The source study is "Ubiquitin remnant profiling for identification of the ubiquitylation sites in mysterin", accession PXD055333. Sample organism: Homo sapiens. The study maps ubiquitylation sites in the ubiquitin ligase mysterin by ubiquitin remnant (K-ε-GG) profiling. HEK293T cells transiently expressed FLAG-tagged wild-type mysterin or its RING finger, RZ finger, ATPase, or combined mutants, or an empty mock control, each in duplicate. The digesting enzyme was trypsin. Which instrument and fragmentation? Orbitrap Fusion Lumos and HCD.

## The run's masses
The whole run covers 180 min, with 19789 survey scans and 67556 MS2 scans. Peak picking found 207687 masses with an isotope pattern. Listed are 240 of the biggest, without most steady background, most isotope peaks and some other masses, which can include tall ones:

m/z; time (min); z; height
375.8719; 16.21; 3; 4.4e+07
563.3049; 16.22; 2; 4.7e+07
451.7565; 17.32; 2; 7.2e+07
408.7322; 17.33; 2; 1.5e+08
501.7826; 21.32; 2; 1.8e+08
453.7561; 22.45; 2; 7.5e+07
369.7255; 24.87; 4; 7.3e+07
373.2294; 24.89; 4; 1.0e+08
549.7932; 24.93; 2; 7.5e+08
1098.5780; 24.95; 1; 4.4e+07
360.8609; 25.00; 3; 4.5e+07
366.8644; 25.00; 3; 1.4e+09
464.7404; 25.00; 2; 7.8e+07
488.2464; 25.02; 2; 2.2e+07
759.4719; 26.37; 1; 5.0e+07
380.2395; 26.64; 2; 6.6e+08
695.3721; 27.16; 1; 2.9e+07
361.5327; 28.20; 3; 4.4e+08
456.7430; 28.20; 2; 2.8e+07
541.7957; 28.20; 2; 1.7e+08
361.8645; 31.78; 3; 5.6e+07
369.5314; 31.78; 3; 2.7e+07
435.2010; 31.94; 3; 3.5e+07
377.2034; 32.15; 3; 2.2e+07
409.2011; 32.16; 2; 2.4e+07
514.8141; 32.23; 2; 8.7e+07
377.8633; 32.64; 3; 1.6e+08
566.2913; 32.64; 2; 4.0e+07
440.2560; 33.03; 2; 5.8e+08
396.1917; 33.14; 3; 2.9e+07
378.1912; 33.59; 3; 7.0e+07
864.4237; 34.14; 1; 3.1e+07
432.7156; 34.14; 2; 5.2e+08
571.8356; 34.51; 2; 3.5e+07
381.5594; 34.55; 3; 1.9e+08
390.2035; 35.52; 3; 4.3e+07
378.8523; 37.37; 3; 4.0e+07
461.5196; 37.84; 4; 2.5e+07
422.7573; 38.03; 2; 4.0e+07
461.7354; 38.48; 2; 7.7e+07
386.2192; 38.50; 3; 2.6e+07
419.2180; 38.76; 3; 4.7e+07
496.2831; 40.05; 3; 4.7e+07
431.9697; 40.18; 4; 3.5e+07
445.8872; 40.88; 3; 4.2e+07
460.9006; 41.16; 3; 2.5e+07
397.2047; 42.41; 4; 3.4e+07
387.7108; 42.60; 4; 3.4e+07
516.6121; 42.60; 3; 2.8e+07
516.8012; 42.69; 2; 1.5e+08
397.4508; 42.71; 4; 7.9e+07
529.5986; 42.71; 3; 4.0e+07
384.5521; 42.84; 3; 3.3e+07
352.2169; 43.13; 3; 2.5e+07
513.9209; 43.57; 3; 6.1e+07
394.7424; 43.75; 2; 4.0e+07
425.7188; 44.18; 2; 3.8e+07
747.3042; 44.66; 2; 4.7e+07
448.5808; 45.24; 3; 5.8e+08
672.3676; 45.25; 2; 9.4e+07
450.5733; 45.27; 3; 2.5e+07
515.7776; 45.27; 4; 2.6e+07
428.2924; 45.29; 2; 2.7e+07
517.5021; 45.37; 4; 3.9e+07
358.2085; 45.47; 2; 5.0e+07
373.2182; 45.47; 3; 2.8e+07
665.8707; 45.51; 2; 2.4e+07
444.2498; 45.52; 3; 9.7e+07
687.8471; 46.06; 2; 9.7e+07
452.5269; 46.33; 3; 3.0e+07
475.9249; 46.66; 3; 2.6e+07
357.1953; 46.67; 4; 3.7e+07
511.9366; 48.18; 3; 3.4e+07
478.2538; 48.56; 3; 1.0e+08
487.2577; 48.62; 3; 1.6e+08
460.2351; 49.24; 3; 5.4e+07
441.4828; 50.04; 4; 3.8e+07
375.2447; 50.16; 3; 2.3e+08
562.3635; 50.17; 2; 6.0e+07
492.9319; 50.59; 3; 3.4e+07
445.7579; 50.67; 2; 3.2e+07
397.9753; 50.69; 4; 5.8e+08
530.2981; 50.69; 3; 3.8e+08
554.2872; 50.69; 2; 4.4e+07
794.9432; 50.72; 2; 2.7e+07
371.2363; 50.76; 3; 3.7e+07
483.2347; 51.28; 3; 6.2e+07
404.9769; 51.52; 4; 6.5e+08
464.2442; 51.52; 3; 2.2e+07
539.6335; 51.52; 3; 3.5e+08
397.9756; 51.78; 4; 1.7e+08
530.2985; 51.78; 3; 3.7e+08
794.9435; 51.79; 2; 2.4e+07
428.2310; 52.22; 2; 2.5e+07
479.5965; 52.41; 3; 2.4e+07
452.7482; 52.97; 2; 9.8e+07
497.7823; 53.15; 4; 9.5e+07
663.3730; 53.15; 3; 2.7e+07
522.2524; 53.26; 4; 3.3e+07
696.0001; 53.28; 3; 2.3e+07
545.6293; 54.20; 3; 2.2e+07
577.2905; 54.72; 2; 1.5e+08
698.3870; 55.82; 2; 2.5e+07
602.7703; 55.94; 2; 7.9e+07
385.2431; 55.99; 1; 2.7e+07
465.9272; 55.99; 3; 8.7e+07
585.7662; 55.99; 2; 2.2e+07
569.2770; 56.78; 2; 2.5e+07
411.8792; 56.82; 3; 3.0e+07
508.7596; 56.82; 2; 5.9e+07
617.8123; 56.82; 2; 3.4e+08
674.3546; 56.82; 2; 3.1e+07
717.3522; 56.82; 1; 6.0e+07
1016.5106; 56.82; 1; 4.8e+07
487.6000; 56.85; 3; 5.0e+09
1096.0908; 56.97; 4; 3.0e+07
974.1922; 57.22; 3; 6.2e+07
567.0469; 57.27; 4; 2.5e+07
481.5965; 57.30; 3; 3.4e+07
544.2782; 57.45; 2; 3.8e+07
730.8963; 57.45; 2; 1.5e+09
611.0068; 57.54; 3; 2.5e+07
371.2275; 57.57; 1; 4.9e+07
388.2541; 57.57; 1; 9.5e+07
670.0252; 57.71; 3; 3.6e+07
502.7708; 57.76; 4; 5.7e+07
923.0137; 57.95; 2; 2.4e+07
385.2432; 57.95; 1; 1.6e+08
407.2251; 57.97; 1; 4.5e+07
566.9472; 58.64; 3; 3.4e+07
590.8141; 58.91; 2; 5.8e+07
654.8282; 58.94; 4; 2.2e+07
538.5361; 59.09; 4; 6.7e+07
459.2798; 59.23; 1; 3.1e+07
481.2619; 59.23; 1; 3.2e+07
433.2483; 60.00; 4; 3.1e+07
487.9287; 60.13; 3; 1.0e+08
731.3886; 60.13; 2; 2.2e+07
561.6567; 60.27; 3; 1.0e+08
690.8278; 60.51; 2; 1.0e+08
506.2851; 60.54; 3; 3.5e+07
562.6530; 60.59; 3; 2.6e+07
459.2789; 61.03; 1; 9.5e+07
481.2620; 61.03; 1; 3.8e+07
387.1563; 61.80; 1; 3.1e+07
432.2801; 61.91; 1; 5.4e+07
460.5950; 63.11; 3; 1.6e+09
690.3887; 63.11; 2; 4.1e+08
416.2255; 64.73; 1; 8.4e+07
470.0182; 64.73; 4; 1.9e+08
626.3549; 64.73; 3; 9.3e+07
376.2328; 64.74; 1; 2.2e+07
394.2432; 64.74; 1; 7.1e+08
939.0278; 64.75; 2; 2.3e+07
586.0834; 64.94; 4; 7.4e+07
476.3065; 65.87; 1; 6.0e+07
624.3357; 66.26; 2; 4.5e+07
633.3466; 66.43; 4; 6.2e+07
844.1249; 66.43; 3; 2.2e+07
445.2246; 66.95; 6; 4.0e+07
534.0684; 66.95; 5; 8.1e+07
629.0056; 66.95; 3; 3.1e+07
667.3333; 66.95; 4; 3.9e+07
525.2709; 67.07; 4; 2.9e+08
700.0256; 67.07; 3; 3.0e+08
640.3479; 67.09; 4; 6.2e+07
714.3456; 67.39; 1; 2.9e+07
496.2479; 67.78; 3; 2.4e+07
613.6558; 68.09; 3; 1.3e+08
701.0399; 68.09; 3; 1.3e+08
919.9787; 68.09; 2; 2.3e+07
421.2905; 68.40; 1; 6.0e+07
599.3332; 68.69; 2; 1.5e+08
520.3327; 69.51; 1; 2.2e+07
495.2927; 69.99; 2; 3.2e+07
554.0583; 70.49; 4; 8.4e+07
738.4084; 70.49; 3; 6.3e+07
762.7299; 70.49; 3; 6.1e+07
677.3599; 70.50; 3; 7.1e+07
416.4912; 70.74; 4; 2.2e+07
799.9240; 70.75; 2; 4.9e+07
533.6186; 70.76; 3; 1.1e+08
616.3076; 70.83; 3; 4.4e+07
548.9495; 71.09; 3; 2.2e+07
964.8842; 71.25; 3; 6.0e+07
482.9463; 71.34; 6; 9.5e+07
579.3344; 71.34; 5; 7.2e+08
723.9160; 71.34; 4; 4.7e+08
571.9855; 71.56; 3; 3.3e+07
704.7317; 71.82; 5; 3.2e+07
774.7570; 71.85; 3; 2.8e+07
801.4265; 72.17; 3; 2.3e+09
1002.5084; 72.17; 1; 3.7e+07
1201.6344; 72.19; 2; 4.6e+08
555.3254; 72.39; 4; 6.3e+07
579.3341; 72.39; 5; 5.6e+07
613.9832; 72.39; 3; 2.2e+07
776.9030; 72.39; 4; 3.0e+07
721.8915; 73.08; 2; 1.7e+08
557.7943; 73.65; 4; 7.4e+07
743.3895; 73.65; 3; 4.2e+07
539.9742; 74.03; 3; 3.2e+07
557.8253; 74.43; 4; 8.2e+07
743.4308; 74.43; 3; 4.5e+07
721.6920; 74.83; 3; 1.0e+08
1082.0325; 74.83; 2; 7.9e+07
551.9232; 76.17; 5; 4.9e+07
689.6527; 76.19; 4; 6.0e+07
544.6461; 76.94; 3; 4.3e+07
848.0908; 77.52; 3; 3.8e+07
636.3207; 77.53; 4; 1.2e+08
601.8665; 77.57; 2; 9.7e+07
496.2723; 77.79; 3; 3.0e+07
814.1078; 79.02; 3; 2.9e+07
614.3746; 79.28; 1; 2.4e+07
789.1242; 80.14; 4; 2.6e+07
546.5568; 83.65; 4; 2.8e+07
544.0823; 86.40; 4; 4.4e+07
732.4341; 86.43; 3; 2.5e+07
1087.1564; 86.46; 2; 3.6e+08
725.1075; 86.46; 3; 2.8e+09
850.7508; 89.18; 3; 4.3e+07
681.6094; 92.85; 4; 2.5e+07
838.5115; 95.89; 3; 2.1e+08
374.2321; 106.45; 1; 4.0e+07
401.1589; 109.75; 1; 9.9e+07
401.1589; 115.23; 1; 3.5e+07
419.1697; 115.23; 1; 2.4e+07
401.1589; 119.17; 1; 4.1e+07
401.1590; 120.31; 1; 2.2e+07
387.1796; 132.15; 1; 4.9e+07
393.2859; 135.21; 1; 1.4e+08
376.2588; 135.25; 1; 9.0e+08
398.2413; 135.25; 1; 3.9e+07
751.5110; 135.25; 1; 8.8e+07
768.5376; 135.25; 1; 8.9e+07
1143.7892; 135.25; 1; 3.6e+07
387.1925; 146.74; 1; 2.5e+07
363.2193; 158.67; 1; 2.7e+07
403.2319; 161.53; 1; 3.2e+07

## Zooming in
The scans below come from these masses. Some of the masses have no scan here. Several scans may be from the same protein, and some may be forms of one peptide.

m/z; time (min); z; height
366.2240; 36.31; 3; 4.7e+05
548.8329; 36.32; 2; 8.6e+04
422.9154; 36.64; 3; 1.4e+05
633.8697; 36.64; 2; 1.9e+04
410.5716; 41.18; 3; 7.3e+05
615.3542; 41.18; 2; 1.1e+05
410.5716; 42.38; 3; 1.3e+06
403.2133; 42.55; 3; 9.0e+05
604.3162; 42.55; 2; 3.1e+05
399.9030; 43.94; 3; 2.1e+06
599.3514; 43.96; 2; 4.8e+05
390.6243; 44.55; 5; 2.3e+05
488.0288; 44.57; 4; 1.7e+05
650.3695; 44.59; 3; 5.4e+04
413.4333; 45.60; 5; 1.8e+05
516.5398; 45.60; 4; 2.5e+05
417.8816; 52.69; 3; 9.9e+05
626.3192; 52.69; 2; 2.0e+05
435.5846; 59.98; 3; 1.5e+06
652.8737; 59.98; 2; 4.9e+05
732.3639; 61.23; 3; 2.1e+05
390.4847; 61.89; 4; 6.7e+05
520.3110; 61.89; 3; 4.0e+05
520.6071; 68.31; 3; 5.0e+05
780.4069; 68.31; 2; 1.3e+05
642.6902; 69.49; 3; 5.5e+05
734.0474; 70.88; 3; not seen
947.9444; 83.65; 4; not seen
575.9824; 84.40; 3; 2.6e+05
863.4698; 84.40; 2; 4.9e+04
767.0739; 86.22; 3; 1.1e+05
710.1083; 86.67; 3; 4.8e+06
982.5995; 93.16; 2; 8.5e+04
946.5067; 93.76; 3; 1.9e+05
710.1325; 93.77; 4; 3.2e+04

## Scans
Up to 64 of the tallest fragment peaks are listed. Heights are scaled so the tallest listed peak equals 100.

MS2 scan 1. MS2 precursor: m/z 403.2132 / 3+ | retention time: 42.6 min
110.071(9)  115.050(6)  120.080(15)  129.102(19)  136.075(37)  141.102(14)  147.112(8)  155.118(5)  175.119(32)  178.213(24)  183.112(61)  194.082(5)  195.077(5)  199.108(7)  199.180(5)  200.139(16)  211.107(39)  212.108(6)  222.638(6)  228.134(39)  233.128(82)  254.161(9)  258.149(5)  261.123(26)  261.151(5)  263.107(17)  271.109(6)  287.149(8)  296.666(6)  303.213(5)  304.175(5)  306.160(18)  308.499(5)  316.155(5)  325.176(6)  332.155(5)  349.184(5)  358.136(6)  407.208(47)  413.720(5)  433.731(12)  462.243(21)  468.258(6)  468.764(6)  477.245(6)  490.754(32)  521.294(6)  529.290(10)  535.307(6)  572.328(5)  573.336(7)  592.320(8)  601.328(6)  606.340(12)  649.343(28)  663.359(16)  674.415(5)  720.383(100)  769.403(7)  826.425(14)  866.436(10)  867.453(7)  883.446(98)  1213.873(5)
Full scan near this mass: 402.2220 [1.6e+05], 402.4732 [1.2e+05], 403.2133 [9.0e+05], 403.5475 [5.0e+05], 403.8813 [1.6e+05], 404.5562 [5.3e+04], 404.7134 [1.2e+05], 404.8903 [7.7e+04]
Interpreted peaks: 175.119 -> y(1), 306.160 -> y(2), 407.208 -> y(3), 649.343 -> y(4), 325.176 -> y(4)(2+), 720.383 -> y(5), 883.446 -> y(6), 490.754 -> y(7)(2+), 228.134 -> b(2), 211.107 -> b(2)-NH3, 200.139 -> a(2), 233.128 -> int. PY-CO, 261.123 -> int. PY, 477.245 -> int. YAK(gg), 136.075 -> imm. Y, 212.108 -> b(2)-NH3 isotope
Peptide call: LNPYAK(gg)TMR
Estimated probability: 99%
Could also be: nothing close
Protein: Large ribosomal subunit protein uL4 (RPL4, P36578)

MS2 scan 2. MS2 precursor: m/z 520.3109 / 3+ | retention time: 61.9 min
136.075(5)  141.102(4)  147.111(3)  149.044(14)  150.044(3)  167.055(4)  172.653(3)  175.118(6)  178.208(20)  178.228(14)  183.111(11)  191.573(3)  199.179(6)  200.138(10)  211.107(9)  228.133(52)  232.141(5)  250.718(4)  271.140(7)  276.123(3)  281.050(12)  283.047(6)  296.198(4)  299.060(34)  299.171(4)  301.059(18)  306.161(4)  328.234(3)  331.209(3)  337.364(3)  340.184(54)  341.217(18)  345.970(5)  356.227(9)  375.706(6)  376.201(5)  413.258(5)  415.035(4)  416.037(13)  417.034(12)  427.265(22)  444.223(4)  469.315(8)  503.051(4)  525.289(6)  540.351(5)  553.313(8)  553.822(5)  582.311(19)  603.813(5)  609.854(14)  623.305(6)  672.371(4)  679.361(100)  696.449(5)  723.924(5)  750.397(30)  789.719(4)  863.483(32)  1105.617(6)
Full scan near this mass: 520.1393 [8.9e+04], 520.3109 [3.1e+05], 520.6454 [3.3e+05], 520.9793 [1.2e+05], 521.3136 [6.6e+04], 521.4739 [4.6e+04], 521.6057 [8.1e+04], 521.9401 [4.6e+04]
Interpreted peaks: 175.118 -> y(1), 232.141 -> y(2), 331.209 -> y(3), 525.289 -> y(5), 582.311 -> y(6), 679.361 -> y(7), 340.184 -> y(7)(2+), 750.397 -> y(8), 375.706 -> y(8)(2+), 863.483 -> y(9), 1105.617 -> y(10), 553.313 -> y(10)(2+), 609.854 -> y(11)(2+), 228.133 -> b(2), 341.217 -> b(3), 211.107 -> b(2)-NH3, 200.138 -> a(2), 328.234 -> int. LK(gg)-CO, 356.227 -> int. LK(gg), 427.265 -> int. K(gg)LA, 469.315 -> int. ILK(gg), 540.351 -> int. LK(gg)LA
Peptide call: LNILK(gg)LAPGGHVGR
Estimated probability: 99%
Could also be: nothing close
Protein: Large ribosomal subunit protein uL4 (RPL4, P36578)

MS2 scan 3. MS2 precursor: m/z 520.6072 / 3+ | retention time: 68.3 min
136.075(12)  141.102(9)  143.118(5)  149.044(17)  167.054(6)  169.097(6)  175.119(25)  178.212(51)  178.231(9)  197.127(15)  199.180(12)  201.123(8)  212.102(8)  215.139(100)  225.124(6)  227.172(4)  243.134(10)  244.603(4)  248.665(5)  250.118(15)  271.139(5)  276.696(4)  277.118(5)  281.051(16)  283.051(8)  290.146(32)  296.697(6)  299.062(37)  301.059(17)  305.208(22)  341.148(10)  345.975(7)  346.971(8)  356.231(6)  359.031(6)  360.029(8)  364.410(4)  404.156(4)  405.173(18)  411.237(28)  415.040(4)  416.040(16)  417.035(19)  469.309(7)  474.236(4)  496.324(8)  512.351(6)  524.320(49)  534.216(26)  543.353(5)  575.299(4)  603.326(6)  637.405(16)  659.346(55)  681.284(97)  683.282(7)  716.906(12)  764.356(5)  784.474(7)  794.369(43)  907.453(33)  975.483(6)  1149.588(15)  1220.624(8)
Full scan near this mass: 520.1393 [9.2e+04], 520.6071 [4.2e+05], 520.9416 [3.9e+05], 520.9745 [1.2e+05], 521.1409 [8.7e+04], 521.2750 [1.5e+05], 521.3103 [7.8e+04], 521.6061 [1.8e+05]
Interpreted peaks: 175.119 -> y(1), 290.146 -> y(2), 405.173 -> y(3), 534.216 -> y(4), 681.284 -> y(5), 341.148 -> y(5)(2+), 794.369 -> y(6), 907.453 -> y(7), 1149.588 -> y(8), 575.299 -> y(8)(2+), 1220.624 -> y(9), 659.346 -> y(10)(2+), 243.134 -> b(2), 225.124 -> b(2)-H2O, 215.139 -> a(2), 141.102 -> int. PA-CO, 169.097 -> int. PA, 277.118 -> int. FE, 356.231 -> int. K(gg)I, 411.237 -> int. PAK(gg), 524.320 -> int. IPAK(gg), 637.405 -> int. PAK(gg)II, 784.474 -> int. PAK(gg)IIF
Peptide call: EIPAK(gg)IIFEDDR
Estimated probability: 99%
Could also be: nothing close
Protein: Adenosine 5'-monophosphoramidase HINT1 (HINT1, P49773)

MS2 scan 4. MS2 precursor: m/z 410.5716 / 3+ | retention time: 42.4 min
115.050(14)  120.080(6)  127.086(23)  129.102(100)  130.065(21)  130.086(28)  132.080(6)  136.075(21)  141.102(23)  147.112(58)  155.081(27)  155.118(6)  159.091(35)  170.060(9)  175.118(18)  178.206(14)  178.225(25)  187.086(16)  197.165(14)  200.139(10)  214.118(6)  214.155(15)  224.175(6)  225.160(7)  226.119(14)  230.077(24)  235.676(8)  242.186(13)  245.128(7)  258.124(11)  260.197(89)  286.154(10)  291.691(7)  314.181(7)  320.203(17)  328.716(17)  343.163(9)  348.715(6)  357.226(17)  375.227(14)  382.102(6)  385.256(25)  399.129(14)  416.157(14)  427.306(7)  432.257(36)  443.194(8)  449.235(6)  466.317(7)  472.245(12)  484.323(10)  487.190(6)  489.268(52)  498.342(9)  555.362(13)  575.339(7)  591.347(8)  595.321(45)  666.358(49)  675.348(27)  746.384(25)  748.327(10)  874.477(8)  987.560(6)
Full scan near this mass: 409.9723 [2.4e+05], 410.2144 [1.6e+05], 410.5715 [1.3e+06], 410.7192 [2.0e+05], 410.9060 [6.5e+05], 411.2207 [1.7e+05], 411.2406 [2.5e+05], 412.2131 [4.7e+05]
Interpreted peaks: 147.112 -> y(1), 260.197 -> y(2), 375.227 -> y(3), 489.268 -> y(4), 675.348 -> y(5), 746.384 -> y(6), 242.186 -> b(2), 484.323 -> b(3), 555.362 -> b(4), 129.102 -> y(1)-H2O, 130.086 -> y(1)-NH3, 472.245 -> y(4)-NH3, 224.175 -> b(2)-H2O, 225.160 -> b(2)-NH3, 466.317 -> b(3)-H2O, 343.163 -> int. NDI, 416.157 -> int. WND, 487.190 -> int. AWND, 159.091 -> imm. W
Peptide call: KLK(gg)AWNDIK
Estimated probability: 55%
Could also be: K(gg)LKAWNDIK 40%
Protein: Large ribosomal subunit protein uL4 (RPL4, P36578)

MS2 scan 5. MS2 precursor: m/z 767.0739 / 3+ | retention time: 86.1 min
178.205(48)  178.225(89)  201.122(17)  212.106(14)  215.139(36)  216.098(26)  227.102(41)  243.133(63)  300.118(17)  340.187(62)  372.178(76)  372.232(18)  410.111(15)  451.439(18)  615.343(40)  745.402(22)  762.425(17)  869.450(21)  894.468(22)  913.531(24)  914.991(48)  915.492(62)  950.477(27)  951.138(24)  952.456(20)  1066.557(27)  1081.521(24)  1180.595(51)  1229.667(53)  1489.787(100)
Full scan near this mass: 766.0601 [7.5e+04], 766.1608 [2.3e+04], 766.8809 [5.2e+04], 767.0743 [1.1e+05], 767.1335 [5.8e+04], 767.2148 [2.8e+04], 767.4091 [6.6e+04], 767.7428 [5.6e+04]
Interpreted peaks: 1081.521 -> y(8), 1180.595 -> y(9), 1489.787 -> y(12), 745.402 -> y(12)(2+), 914.991 -> y(15)(2+), 243.133 -> b(2), 372.178 -> b(3), 215.139 -> a(2), 340.187 -> int. PEL, 915.492 -> y(15)(2+) isotope
Peptide call: IEEVPELPLVVEDKVEGYK(gg)
Estimated probability: 75%
Could also be: IEEVPELPLVVEDK(gg)VEGYK 15%
Protein: Large ribosomal subunit protein uL4 (RPL4, P36578)

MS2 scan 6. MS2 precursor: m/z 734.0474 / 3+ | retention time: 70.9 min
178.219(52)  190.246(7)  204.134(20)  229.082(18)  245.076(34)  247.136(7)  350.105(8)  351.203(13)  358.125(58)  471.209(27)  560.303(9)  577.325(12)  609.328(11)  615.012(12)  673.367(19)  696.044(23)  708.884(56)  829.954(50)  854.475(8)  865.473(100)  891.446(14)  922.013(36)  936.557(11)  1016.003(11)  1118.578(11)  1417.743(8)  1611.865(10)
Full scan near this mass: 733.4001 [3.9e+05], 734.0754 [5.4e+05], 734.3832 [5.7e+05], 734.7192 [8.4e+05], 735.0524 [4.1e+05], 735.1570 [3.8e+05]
Interpreted peaks: 204.134 -> y(2), 351.203 -> y(3), 673.367 -> y(13)(2+), 708.884 -> y(14)(2+), 829.954 -> y(15)(2+), 865.473 -> y(16)(2+), 922.013 -> y(17)(2+), 615.012 -> y(17)(3+), 229.082 -> b(2), 358.125 -> b(3), 471.209 -> b(4), 245.076 -> int. DE
Peptide call: (ac)-ADEIAK(gg)AQVARPGGDTIFGK
Estimated probability: 99%
Could also be: nothing close
Protein: Adenosine 5'-monophosphoramidase HINT1 (HINT1, P49773)

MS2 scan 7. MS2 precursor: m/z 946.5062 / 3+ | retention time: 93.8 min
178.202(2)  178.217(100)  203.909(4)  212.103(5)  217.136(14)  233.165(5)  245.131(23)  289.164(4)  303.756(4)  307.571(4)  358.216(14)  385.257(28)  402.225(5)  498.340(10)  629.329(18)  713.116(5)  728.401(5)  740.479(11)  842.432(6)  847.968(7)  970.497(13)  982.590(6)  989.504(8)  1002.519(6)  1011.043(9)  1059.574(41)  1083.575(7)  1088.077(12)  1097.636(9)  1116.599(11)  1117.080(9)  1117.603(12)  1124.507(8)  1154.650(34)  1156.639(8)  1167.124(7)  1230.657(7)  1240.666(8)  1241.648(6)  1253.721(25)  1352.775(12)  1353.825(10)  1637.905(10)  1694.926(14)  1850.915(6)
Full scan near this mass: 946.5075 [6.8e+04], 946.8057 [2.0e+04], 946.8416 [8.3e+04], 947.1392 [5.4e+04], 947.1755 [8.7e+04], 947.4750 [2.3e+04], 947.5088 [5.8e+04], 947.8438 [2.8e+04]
Interpreted peaks: 385.257 -> y(3), 498.340 -> y(4), 740.479 -> y(5), 982.590 -> y(7), 1097.636 -> y(8), 1154.650 -> y(9), 1253.721 -> y(10), 1352.775 -> y(11), 1637.905 -> y(14), 1694.926 -> y(15), 847.968 -> y(15)(2+), 1011.043 -> y(18)(2+), 1059.574 -> y(19)(2+), 1088.077 -> y(20)(2+), 1116.599 -> y(21)(2+), 1167.124 -> y(22)(2+), 1240.666 -> y(23)(2+), 245.131 -> b(2), 358.216 -> b(3), 1002.519 -> y(18)-NH3(2+), 217.136 -> a(2), 212.103 -> int. GGP
Peptide call: IMLFTGGPPTQGPGMVVGDELK(gg)IPIR
Estimated probability: 99%
Could also be: nothing close
Protein: Protein transport protein Sec23B (SEC23B, Q15437)

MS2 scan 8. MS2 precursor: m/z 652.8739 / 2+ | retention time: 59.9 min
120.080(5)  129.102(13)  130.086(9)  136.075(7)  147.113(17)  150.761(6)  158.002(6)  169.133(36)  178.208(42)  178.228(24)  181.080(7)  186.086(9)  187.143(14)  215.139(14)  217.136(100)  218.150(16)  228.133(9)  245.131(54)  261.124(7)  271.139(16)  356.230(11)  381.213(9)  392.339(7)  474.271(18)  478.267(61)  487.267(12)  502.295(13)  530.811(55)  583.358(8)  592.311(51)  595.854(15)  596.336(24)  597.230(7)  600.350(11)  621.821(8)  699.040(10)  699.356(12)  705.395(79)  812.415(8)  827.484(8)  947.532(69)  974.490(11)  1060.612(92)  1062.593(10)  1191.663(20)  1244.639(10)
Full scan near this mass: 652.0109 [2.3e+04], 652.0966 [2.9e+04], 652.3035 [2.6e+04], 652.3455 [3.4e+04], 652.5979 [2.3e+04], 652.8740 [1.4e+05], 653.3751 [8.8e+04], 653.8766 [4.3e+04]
Interpreted peaks: 147.113 -> y(1), 218.150 -> y(2), 381.213 -> y(3), 478.267 -> y(4), 592.311 -> y(5), 705.395 -> y(6), 947.532 -> y(7), 474.271 -> y(7)(2+), 1060.612 -> y(8), 530.811 -> y(8)(2+), 1191.663 -> y(9), 596.336 -> y(9)(2+), 245.131 -> b(2), 600.350 -> b(4), 827.484 -> b(6), 129.102 -> y(1)-H2O, 130.086 -> y(1)-NH3, 217.136 -> a(2), 228.133 -> int. LN, 261.124 -> int. PY, 356.230 -> int. LK(gg), 487.267 -> int. MLK(gg), 583.358 -> int. LK(gg)LN, 136.075 -> imm. Y
Peptide call: IMLK(gg)LNPYAK
Estimated probability: 99%
Could also be: nothing close
Protein: Large ribosomal subunit protein uL4 (RPL4, P36578)

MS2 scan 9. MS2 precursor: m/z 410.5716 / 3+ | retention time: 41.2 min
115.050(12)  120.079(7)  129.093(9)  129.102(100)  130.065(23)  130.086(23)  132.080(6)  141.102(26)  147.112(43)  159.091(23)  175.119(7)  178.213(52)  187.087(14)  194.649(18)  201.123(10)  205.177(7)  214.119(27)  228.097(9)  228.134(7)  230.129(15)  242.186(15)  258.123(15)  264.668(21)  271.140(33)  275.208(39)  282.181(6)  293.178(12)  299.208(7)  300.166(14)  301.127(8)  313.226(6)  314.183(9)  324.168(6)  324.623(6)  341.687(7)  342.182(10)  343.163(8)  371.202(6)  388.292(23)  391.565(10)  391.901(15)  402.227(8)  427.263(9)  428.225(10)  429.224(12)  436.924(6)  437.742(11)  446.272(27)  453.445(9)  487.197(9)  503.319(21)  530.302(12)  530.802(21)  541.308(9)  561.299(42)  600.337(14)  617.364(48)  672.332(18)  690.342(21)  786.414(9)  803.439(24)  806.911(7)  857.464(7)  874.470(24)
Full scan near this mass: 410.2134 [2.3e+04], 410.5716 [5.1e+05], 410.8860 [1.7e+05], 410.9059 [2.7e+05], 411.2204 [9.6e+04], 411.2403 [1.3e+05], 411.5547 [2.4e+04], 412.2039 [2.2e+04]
Interpreted peaks: 147.112 -> y(1), 275.208 -> y(2), 388.292 -> y(3), 194.649 -> y(3)(2+), 503.319 -> y(4), 617.364 -> y(5), 803.439 -> y(6), 402.227 -> y(6)(2+), 874.470 -> y(7), 437.742 -> y(7)(2+), 427.263 -> b(3), 129.102 -> y(1)-H2O, 130.086 -> y(1)-NH3, 600.337 -> y(5)-NH3, 786.414 -> y(6)-NH3, 857.464 -> y(7)-NH3, 429.224 -> y(7)-NH3(2+), 343.163 -> int. NDI, 487.197 -> int. AWND, 159.091 -> imm. W
Peptide call: LK(gg)AWNDIKK
Estimated probability: 99%
Could also be: nothing close
Protein: Large ribosomal subunit protein uL4 (RPL4, P36578)

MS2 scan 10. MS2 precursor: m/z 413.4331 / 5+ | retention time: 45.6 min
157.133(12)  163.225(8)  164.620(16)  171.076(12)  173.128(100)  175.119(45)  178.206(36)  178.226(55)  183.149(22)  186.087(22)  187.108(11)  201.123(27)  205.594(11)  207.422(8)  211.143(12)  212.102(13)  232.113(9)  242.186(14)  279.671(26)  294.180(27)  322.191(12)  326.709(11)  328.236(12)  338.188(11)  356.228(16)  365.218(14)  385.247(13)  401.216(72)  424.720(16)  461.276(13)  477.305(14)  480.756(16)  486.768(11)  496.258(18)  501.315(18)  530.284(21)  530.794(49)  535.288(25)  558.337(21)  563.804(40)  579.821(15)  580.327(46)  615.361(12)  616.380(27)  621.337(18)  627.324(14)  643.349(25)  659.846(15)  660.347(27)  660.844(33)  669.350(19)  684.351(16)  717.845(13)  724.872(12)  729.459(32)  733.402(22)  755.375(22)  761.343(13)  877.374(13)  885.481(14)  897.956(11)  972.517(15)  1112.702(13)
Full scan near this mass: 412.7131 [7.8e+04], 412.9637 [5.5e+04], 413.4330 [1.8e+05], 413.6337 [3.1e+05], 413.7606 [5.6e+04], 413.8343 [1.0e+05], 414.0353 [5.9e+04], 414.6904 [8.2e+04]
Interpreted peaks: 175.119 -> y(1), 401.216 -> y(3), 643.349 -> y(4), 885.481 -> y(5), 972.517 -> y(6), 486.768 -> y(6)(2+), 563.804 -> y(8)(2+), 669.350 -> y(10)(2+), 733.402 -> y(11)(2+), 187.108 -> b(2), 660.347 -> y(10)-H2O(2+), 660.844 -> y(10)-NH3(2+), 724.872 -> y(11)-NH3(2+), 356.228 -> int. NLK
Peptide call: VSLANLKPNPGSK(gg)K(gg)PER
Estimated probability: 90%
Could also be: nothing close
Protein: Large ribosomal subunit protein uL15m (MRPL15, Q9P015)

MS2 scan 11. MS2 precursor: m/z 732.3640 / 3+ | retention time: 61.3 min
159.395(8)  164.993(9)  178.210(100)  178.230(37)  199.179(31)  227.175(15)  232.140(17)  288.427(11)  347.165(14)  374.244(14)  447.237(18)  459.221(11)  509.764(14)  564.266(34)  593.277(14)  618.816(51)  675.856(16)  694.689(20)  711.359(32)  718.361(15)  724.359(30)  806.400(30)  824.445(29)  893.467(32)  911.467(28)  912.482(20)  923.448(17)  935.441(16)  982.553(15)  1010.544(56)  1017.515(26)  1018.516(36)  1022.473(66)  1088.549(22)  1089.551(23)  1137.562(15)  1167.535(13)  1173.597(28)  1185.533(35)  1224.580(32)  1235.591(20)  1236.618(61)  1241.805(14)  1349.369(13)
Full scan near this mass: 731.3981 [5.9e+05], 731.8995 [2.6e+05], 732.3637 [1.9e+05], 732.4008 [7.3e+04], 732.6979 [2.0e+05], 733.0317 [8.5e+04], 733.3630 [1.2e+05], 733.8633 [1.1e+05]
Interpreted peaks: 564.266 -> y(6), 806.400 -> y(7), 935.441 -> y(8), 1022.473 -> y(9), 1185.533 -> y(10), 593.277 -> y(10)(2+), 711.359 -> b(6), 824.445 -> b(7), 911.467 -> b(8), 1010.544 -> b(9), 1173.597 -> b(10), 459.221 -> y(8)-H2O(2+), 1167.535 -> y(10)-H2O, 893.467 -> b(8)-H2O, 447.237 -> b(8)-H2O(2+), 982.553 -> a(9)
Peptide call: (ac)-AC(cam)ARPLISVYSEK(gg)GESSGK
Estimated probability: 85%
Could also be: (ac)-AC(cam)ARPLISVYSEKGESSGK(gg) 5%
Protein: Large ribosomal subunit protein uL4 (RPL4, P36578)

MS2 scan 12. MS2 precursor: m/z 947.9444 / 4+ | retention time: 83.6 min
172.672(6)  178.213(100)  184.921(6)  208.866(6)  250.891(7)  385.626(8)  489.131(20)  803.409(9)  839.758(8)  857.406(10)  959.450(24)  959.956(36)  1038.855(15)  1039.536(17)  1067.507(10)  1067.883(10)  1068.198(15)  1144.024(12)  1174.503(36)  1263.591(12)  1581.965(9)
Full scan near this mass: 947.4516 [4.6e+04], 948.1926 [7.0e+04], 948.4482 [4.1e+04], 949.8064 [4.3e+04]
Interpreted peaks: none made
Peptide call: no reliable match

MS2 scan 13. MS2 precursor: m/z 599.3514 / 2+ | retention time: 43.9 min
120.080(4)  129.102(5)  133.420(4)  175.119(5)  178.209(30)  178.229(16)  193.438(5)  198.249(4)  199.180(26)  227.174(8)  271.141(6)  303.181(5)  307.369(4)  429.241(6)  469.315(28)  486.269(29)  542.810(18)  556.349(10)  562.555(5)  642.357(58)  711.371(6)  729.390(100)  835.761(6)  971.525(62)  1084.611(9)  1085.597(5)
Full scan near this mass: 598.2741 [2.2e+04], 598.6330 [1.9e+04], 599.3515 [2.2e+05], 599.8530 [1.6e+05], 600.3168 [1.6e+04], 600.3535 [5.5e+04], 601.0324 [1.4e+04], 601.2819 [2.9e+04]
Interpreted peaks: 175.119 -> y(1), 303.181 -> y(2), 642.357 -> y(5), 729.390 -> y(6), 971.525 -> y(7), 486.269 -> y(7)(2+), 1084.611 -> y(8), 542.810 -> y(8)(2+), 227.174 -> b(2), 469.315 -> b(3), 556.349 -> b(4), 711.371 -> y(6)-H2O, 199.180 -> a(2)
Peptide call: ILK(gg)SPEIQR
Estimated probability: 99%
Could also be: nothing close
Protein: Large ribosomal subunit protein uL4 (RPL4, P36578)

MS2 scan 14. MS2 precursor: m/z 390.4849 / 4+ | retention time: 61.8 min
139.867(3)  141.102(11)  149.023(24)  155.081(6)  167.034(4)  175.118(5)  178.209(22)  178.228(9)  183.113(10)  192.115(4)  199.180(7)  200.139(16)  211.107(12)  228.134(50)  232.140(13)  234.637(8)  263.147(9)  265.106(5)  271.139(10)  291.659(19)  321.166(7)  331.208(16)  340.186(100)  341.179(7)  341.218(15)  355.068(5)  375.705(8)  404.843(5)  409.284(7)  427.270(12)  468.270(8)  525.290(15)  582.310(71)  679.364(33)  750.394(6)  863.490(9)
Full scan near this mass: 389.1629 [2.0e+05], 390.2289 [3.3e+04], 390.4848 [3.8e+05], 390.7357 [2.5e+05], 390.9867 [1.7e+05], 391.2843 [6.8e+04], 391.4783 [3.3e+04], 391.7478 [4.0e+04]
The same neutral mass as scan 2, in a different charge state and at about the same time. The peaks in common include scan 2's y(3), y(5), y(6), y(7), y(7)(2+), y(8), y(8)(2+) and y(9).
Interpreted peaks: 175.118 -> y(1), 232.140 -> y(2), 331.208 -> y(3), 468.270 -> y(4), 234.637 -> y(4)(2+), 525.290 -> y(5), 263.147 -> y(5)(2+), 582.310 -> y(6), 291.659 -> y(6)(2+), 679.364 -> y(7), 340.186 -> y(7)(2+), 750.394 -> y(8), 375.705 -> y(8)(2+), 863.490 -> y(9), 228.134 -> b(2), 341.218 -> b(3), 211.107 -> b(2)-NH3, 200.139 -> a(2), 155.081 -> int. PG
Peptide call: LNILK(gg)LAPGGHVGR
Estimated probability: 99%
Could also be: nothing close
Protein: Large ribosomal subunit protein uL4 (RPL4, P36578)

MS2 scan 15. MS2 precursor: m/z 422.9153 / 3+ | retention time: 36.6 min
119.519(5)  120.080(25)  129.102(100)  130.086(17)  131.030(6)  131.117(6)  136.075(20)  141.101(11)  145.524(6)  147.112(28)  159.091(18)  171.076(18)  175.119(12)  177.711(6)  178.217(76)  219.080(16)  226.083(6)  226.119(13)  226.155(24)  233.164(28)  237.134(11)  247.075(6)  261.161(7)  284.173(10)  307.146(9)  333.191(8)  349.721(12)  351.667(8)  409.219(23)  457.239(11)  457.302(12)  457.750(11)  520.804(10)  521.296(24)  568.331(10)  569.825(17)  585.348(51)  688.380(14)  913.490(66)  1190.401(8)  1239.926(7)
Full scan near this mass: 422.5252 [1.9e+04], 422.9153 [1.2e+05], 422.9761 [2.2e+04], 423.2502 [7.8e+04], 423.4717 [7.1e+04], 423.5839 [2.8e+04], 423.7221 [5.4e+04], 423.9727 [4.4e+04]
Interpreted peaks: 147.112 -> y(1), 333.191 -> y(2), 688.380 -> y(5), 913.490 -> y(7), 521.296 -> y(8)(2+), 569.825 -> y(9)(2+), 226.155 -> b(2), 129.102 -> y(1)-H2O, 130.086 -> y(1)-NH3, 159.091 -> imm. W
Peptide call: KPKPQINQWK
Estimated probability: 99%
Could also be: nothing close
Protein: RNA-binding protein 28 (RBM28, Q9NW13)

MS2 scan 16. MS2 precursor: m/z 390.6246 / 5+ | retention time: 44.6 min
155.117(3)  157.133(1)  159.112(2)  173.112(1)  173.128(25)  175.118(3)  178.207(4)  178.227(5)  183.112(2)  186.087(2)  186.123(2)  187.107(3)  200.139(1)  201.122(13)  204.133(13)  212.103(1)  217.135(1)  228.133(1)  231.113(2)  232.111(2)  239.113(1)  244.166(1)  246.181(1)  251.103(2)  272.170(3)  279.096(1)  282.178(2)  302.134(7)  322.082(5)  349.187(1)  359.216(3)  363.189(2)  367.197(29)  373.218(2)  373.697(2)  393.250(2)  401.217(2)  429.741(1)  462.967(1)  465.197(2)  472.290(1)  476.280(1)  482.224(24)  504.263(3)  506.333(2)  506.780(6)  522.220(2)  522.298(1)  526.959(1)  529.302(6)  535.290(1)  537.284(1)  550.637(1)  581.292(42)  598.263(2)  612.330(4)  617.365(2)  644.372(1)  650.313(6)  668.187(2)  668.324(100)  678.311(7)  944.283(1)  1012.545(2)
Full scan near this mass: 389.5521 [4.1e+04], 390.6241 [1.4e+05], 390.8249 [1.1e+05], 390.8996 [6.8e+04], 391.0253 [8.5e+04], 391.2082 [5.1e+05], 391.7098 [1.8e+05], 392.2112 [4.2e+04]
Against scan 10, this peptide measures about 114.04 Da lighter. Shared peaks include that scan's b(2), y(1) and y(3). Moved by the same mass, divided by the ion's charge: scan 10's y(4) to 529.302, y(6)(2+) to 429.741, y(8)(2+) to 506.780, y(10)(2+) to 612.330.
Interpreted peaks: 175.118 -> y(1), 401.217 -> y(3), 529.302 -> y(4), 429.741 -> y(6)(2+), 1012.545 -> y(8), 506.780 -> y(8)(2+), 612.330 -> y(10)(2+), 526.959 -> y(13)(3+), 550.637 -> y(14)(3+), 187.107 -> b(2), 282.178 -> b(3)-H2O, 159.112 -> a(2)
Peptide call: VSLANLKPNPGSK(gg)KPER
Estimated probability: 85%
Could also be: nothing close
Protein: Large ribosomal subunit protein uL15m (MRPL15, Q9P015)

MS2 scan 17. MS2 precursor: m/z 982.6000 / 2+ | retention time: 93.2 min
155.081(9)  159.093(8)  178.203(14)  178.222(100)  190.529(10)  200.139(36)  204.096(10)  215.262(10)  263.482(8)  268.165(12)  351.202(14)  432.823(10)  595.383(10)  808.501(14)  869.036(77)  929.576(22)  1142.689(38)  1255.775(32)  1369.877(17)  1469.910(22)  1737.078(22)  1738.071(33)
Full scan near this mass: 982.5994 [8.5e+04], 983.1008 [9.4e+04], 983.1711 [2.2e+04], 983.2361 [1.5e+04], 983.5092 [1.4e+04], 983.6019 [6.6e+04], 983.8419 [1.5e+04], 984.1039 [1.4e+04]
Interpreted peaks: 929.576 -> y(7), 1142.689 -> y(9), 1255.775 -> y(10), 1469.910 -> y(12), 1737.078 -> y(15), 869.036 -> y(15)(2+), 200.139 -> a(2), 155.081 -> int. PG, 268.165 -> int. IPG, 595.383 -> int. PGITLL, 1738.071 -> y(15) isotope
Peptide call: NIPGITLLNVSK(gg)LNILK
Estimated probability: 75%
Could also be: NIPGITLLNVSKLNILK(gg) 10%
Protein: Large ribosomal subunit protein uL4 (RPL4, P36578)

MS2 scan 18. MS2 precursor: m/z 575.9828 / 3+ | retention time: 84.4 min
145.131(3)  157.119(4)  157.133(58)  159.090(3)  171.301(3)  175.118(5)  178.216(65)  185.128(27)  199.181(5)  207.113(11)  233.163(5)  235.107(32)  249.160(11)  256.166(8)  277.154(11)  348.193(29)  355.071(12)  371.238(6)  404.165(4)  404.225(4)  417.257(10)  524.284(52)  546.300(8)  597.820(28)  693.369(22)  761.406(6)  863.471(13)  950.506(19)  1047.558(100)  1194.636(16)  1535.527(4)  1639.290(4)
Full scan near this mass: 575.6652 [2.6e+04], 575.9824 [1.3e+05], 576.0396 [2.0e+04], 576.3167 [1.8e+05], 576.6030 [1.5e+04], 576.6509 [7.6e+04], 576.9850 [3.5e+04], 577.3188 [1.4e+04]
Interpreted peaks: 175.118 -> y(1), 417.257 -> y(2), 546.300 -> y(3), 693.369 -> y(4), 950.506 -> y(7), 1047.558 -> y(8), 524.284 -> y(8)(2+), 1194.636 -> y(9), 597.820 -> y(9)(2+), 185.128 -> b(2), 256.166 -> b(3), 863.471 -> b(8), 157.133 -> a(2), 207.113 -> int. AY-CO, 235.107 -> int. AY, 249.160 -> int. YL-CO, 277.154 -> int. YL, 348.193 -> int. IAY
Peptide call: AIAYLFPSGLFEK(gg)R
Estimated probability: 99%
Could also be: nothing close
Protein: Small ribosomal subunit protein uS9m (MRPS9, P82933)

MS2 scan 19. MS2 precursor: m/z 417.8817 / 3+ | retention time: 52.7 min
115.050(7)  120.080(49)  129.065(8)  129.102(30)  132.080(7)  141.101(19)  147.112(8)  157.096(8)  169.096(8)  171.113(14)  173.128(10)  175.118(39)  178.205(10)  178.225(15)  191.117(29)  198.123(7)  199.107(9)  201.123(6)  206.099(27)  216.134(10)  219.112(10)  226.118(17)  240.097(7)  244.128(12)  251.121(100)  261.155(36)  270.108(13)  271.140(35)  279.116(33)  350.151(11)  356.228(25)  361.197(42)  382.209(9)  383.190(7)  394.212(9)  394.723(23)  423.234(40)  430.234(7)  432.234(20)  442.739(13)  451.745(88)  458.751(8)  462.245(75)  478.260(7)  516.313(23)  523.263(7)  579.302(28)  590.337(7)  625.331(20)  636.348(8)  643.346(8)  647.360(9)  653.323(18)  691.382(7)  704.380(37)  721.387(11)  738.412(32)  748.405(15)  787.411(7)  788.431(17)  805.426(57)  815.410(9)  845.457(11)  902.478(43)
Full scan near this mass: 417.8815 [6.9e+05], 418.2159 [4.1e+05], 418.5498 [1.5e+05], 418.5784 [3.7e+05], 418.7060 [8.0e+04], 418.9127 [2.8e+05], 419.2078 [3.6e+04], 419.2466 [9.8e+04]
Interpreted peaks: 175.118 -> y(1), 361.197 -> y(2), 462.245 -> y(3), 704.380 -> y(4), 805.426 -> y(5), 902.478 -> y(6), 451.745 -> y(6)(2+), 279.116 -> b(2), 350.151 -> b(3), 787.411 -> y(5)-H2O, 394.212 -> y(5)-H2O(2+), 442.739 -> y(6)-H2O(2+), 478.260 -> y(7)-H2O(2+), 251.121 -> a(2), 141.101 -> int. AP-CO, 169.096 -> int. AP, 171.113 -> int. PT-CO, 191.117 -> int. FA-CO, 199.107 -> int. PT, 219.112 -> int. FA, 120.080 -> imm. F
Peptide call: MFAPTK(gg)TWR
Estimated probability: 99%
Could also be: nothing close
Protein: Large ribosomal subunit protein uL4 (RPL4, P36578)

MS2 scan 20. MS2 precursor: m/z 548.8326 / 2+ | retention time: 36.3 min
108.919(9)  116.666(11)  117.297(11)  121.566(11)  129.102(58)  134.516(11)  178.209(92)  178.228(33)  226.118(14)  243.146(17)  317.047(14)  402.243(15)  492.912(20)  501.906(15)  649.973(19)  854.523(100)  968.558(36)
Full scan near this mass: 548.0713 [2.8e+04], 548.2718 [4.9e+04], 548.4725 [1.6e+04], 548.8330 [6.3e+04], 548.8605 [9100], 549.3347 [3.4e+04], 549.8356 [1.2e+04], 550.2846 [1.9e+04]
Interpreted peaks: 402.243 -> y(3), 854.523 -> y(6), 968.558 -> y(7), 243.146 -> b(2), 226.118 -> b(2)-NH3
Peptide call: KNPLK(gg)NLR
Estimated probability: 90%
Could also be: nothing close
Protein: Large ribosomal subunit protein uL4 (RPL4, P36578)

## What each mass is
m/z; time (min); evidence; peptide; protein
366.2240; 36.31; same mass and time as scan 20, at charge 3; KNPLK(gg)NLR; RPL4
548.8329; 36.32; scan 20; KNPLK(gg)NLR; RPL4
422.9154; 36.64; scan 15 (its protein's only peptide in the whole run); KPKPQINQWK; RBM28 (rests on one peptide)
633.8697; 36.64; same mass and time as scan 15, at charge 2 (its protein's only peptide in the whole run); KPKPQINQWK; RBM28 (rests on one peptide)
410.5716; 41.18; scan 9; LK(gg)AWNDIKK; RPL4
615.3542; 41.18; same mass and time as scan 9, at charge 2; LK(gg)AWNDIKK; RPL4
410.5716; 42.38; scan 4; KLK(gg)AWNDIK (site uncertain); RPL4
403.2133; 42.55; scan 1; LNPYAK(gg)TMR; RPL4
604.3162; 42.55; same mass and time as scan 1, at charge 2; LNPYAK(gg)TMR; RPL4
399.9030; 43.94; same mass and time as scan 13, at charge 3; ILK(gg)SPEIQR; RPL4
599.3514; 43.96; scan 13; ILK(gg)SPEIQR; RPL4
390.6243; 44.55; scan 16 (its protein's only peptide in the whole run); VSLANLKPNPGSK(gg)KPER; MRPL15 (rests on one peptide)
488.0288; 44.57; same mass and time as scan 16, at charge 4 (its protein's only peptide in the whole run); VSLANLKPNPGSK(gg)KPER; MRPL15 (rests on one peptide)
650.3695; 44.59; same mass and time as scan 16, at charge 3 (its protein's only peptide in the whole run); VSLANLKPNPGSK(gg)KPER; MRPL15 (rests on one peptide)
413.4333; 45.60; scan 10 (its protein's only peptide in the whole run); VSLANLKPNPGSK(gg)K(gg)PER; MRPL15 (rests on one peptide)
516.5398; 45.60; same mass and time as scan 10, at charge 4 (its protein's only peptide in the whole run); VSLANLKPNPGSK(gg)K(gg)PER; MRPL15 (rests on one peptide)
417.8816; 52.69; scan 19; MFAPTK(gg)TWR; RPL4
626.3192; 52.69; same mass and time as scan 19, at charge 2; MFAPTK(gg)TWR; RPL4
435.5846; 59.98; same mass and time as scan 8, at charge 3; IMLK(gg)LNPYAK; RPL4
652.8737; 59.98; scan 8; IMLK(gg)LNPYAK; RPL4
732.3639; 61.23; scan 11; (ac)-AC(cam)ARPLISVYSEK(gg)GESSGK (site uncertain); RPL4
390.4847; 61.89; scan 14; LNILK(gg)LAPGGHVGR; RPL4
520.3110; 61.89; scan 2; LNILK(gg)LAPGGHVGR; RPL4
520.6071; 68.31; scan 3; EIPAK(gg)IIFEDDR; HINT1
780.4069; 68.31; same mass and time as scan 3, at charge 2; EIPAK(gg)IIFEDDR; HINT1
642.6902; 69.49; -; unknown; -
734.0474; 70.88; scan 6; (ac)-ADEIAK(gg)AQVARPGGDTIFGK; HINT1
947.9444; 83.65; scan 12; unknown; -
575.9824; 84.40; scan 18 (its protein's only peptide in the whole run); AIAYLFPSGLFEK(gg)R; MRPS9 (rests on one peptide)
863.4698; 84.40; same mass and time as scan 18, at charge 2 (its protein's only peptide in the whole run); AIAYLFPSGLFEK(gg)R; MRPS9 (rests on one peptide)
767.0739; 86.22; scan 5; IEEVPELPLVVEDKVEGYK(gg) (site uncertain); RPL4
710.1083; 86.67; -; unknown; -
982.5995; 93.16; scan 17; NIPGITLLNVSK(gg)LNILK (site uncertain); RPL4
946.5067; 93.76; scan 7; IMLFTGGPPTQGPGMVVGDELK(gg)IPIR; SEC23B
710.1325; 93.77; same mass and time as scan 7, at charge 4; IMLFTGGPPTQGPGMVVGDELK(gg)IPIR; SEC23B

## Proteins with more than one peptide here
- Scans 1, 2, 4, 5, 8, 9, 11, 13, 14, 17, 19 and 20: 11 peptides of Large ribosomal subunit protein uL4 (RPL4, P36578). These scans cover residues 2-20, 101-109, 144-162, 173-182, 223-248, 292-300 and 316-336 of its 427 residues.
- Scans 3 and 6: 2 peptides of Adenosine 5'-monophosphoramidase HINT1 (HINT1, P49773). These scans cover residues 2-21 and 26-37 of its 126 residues.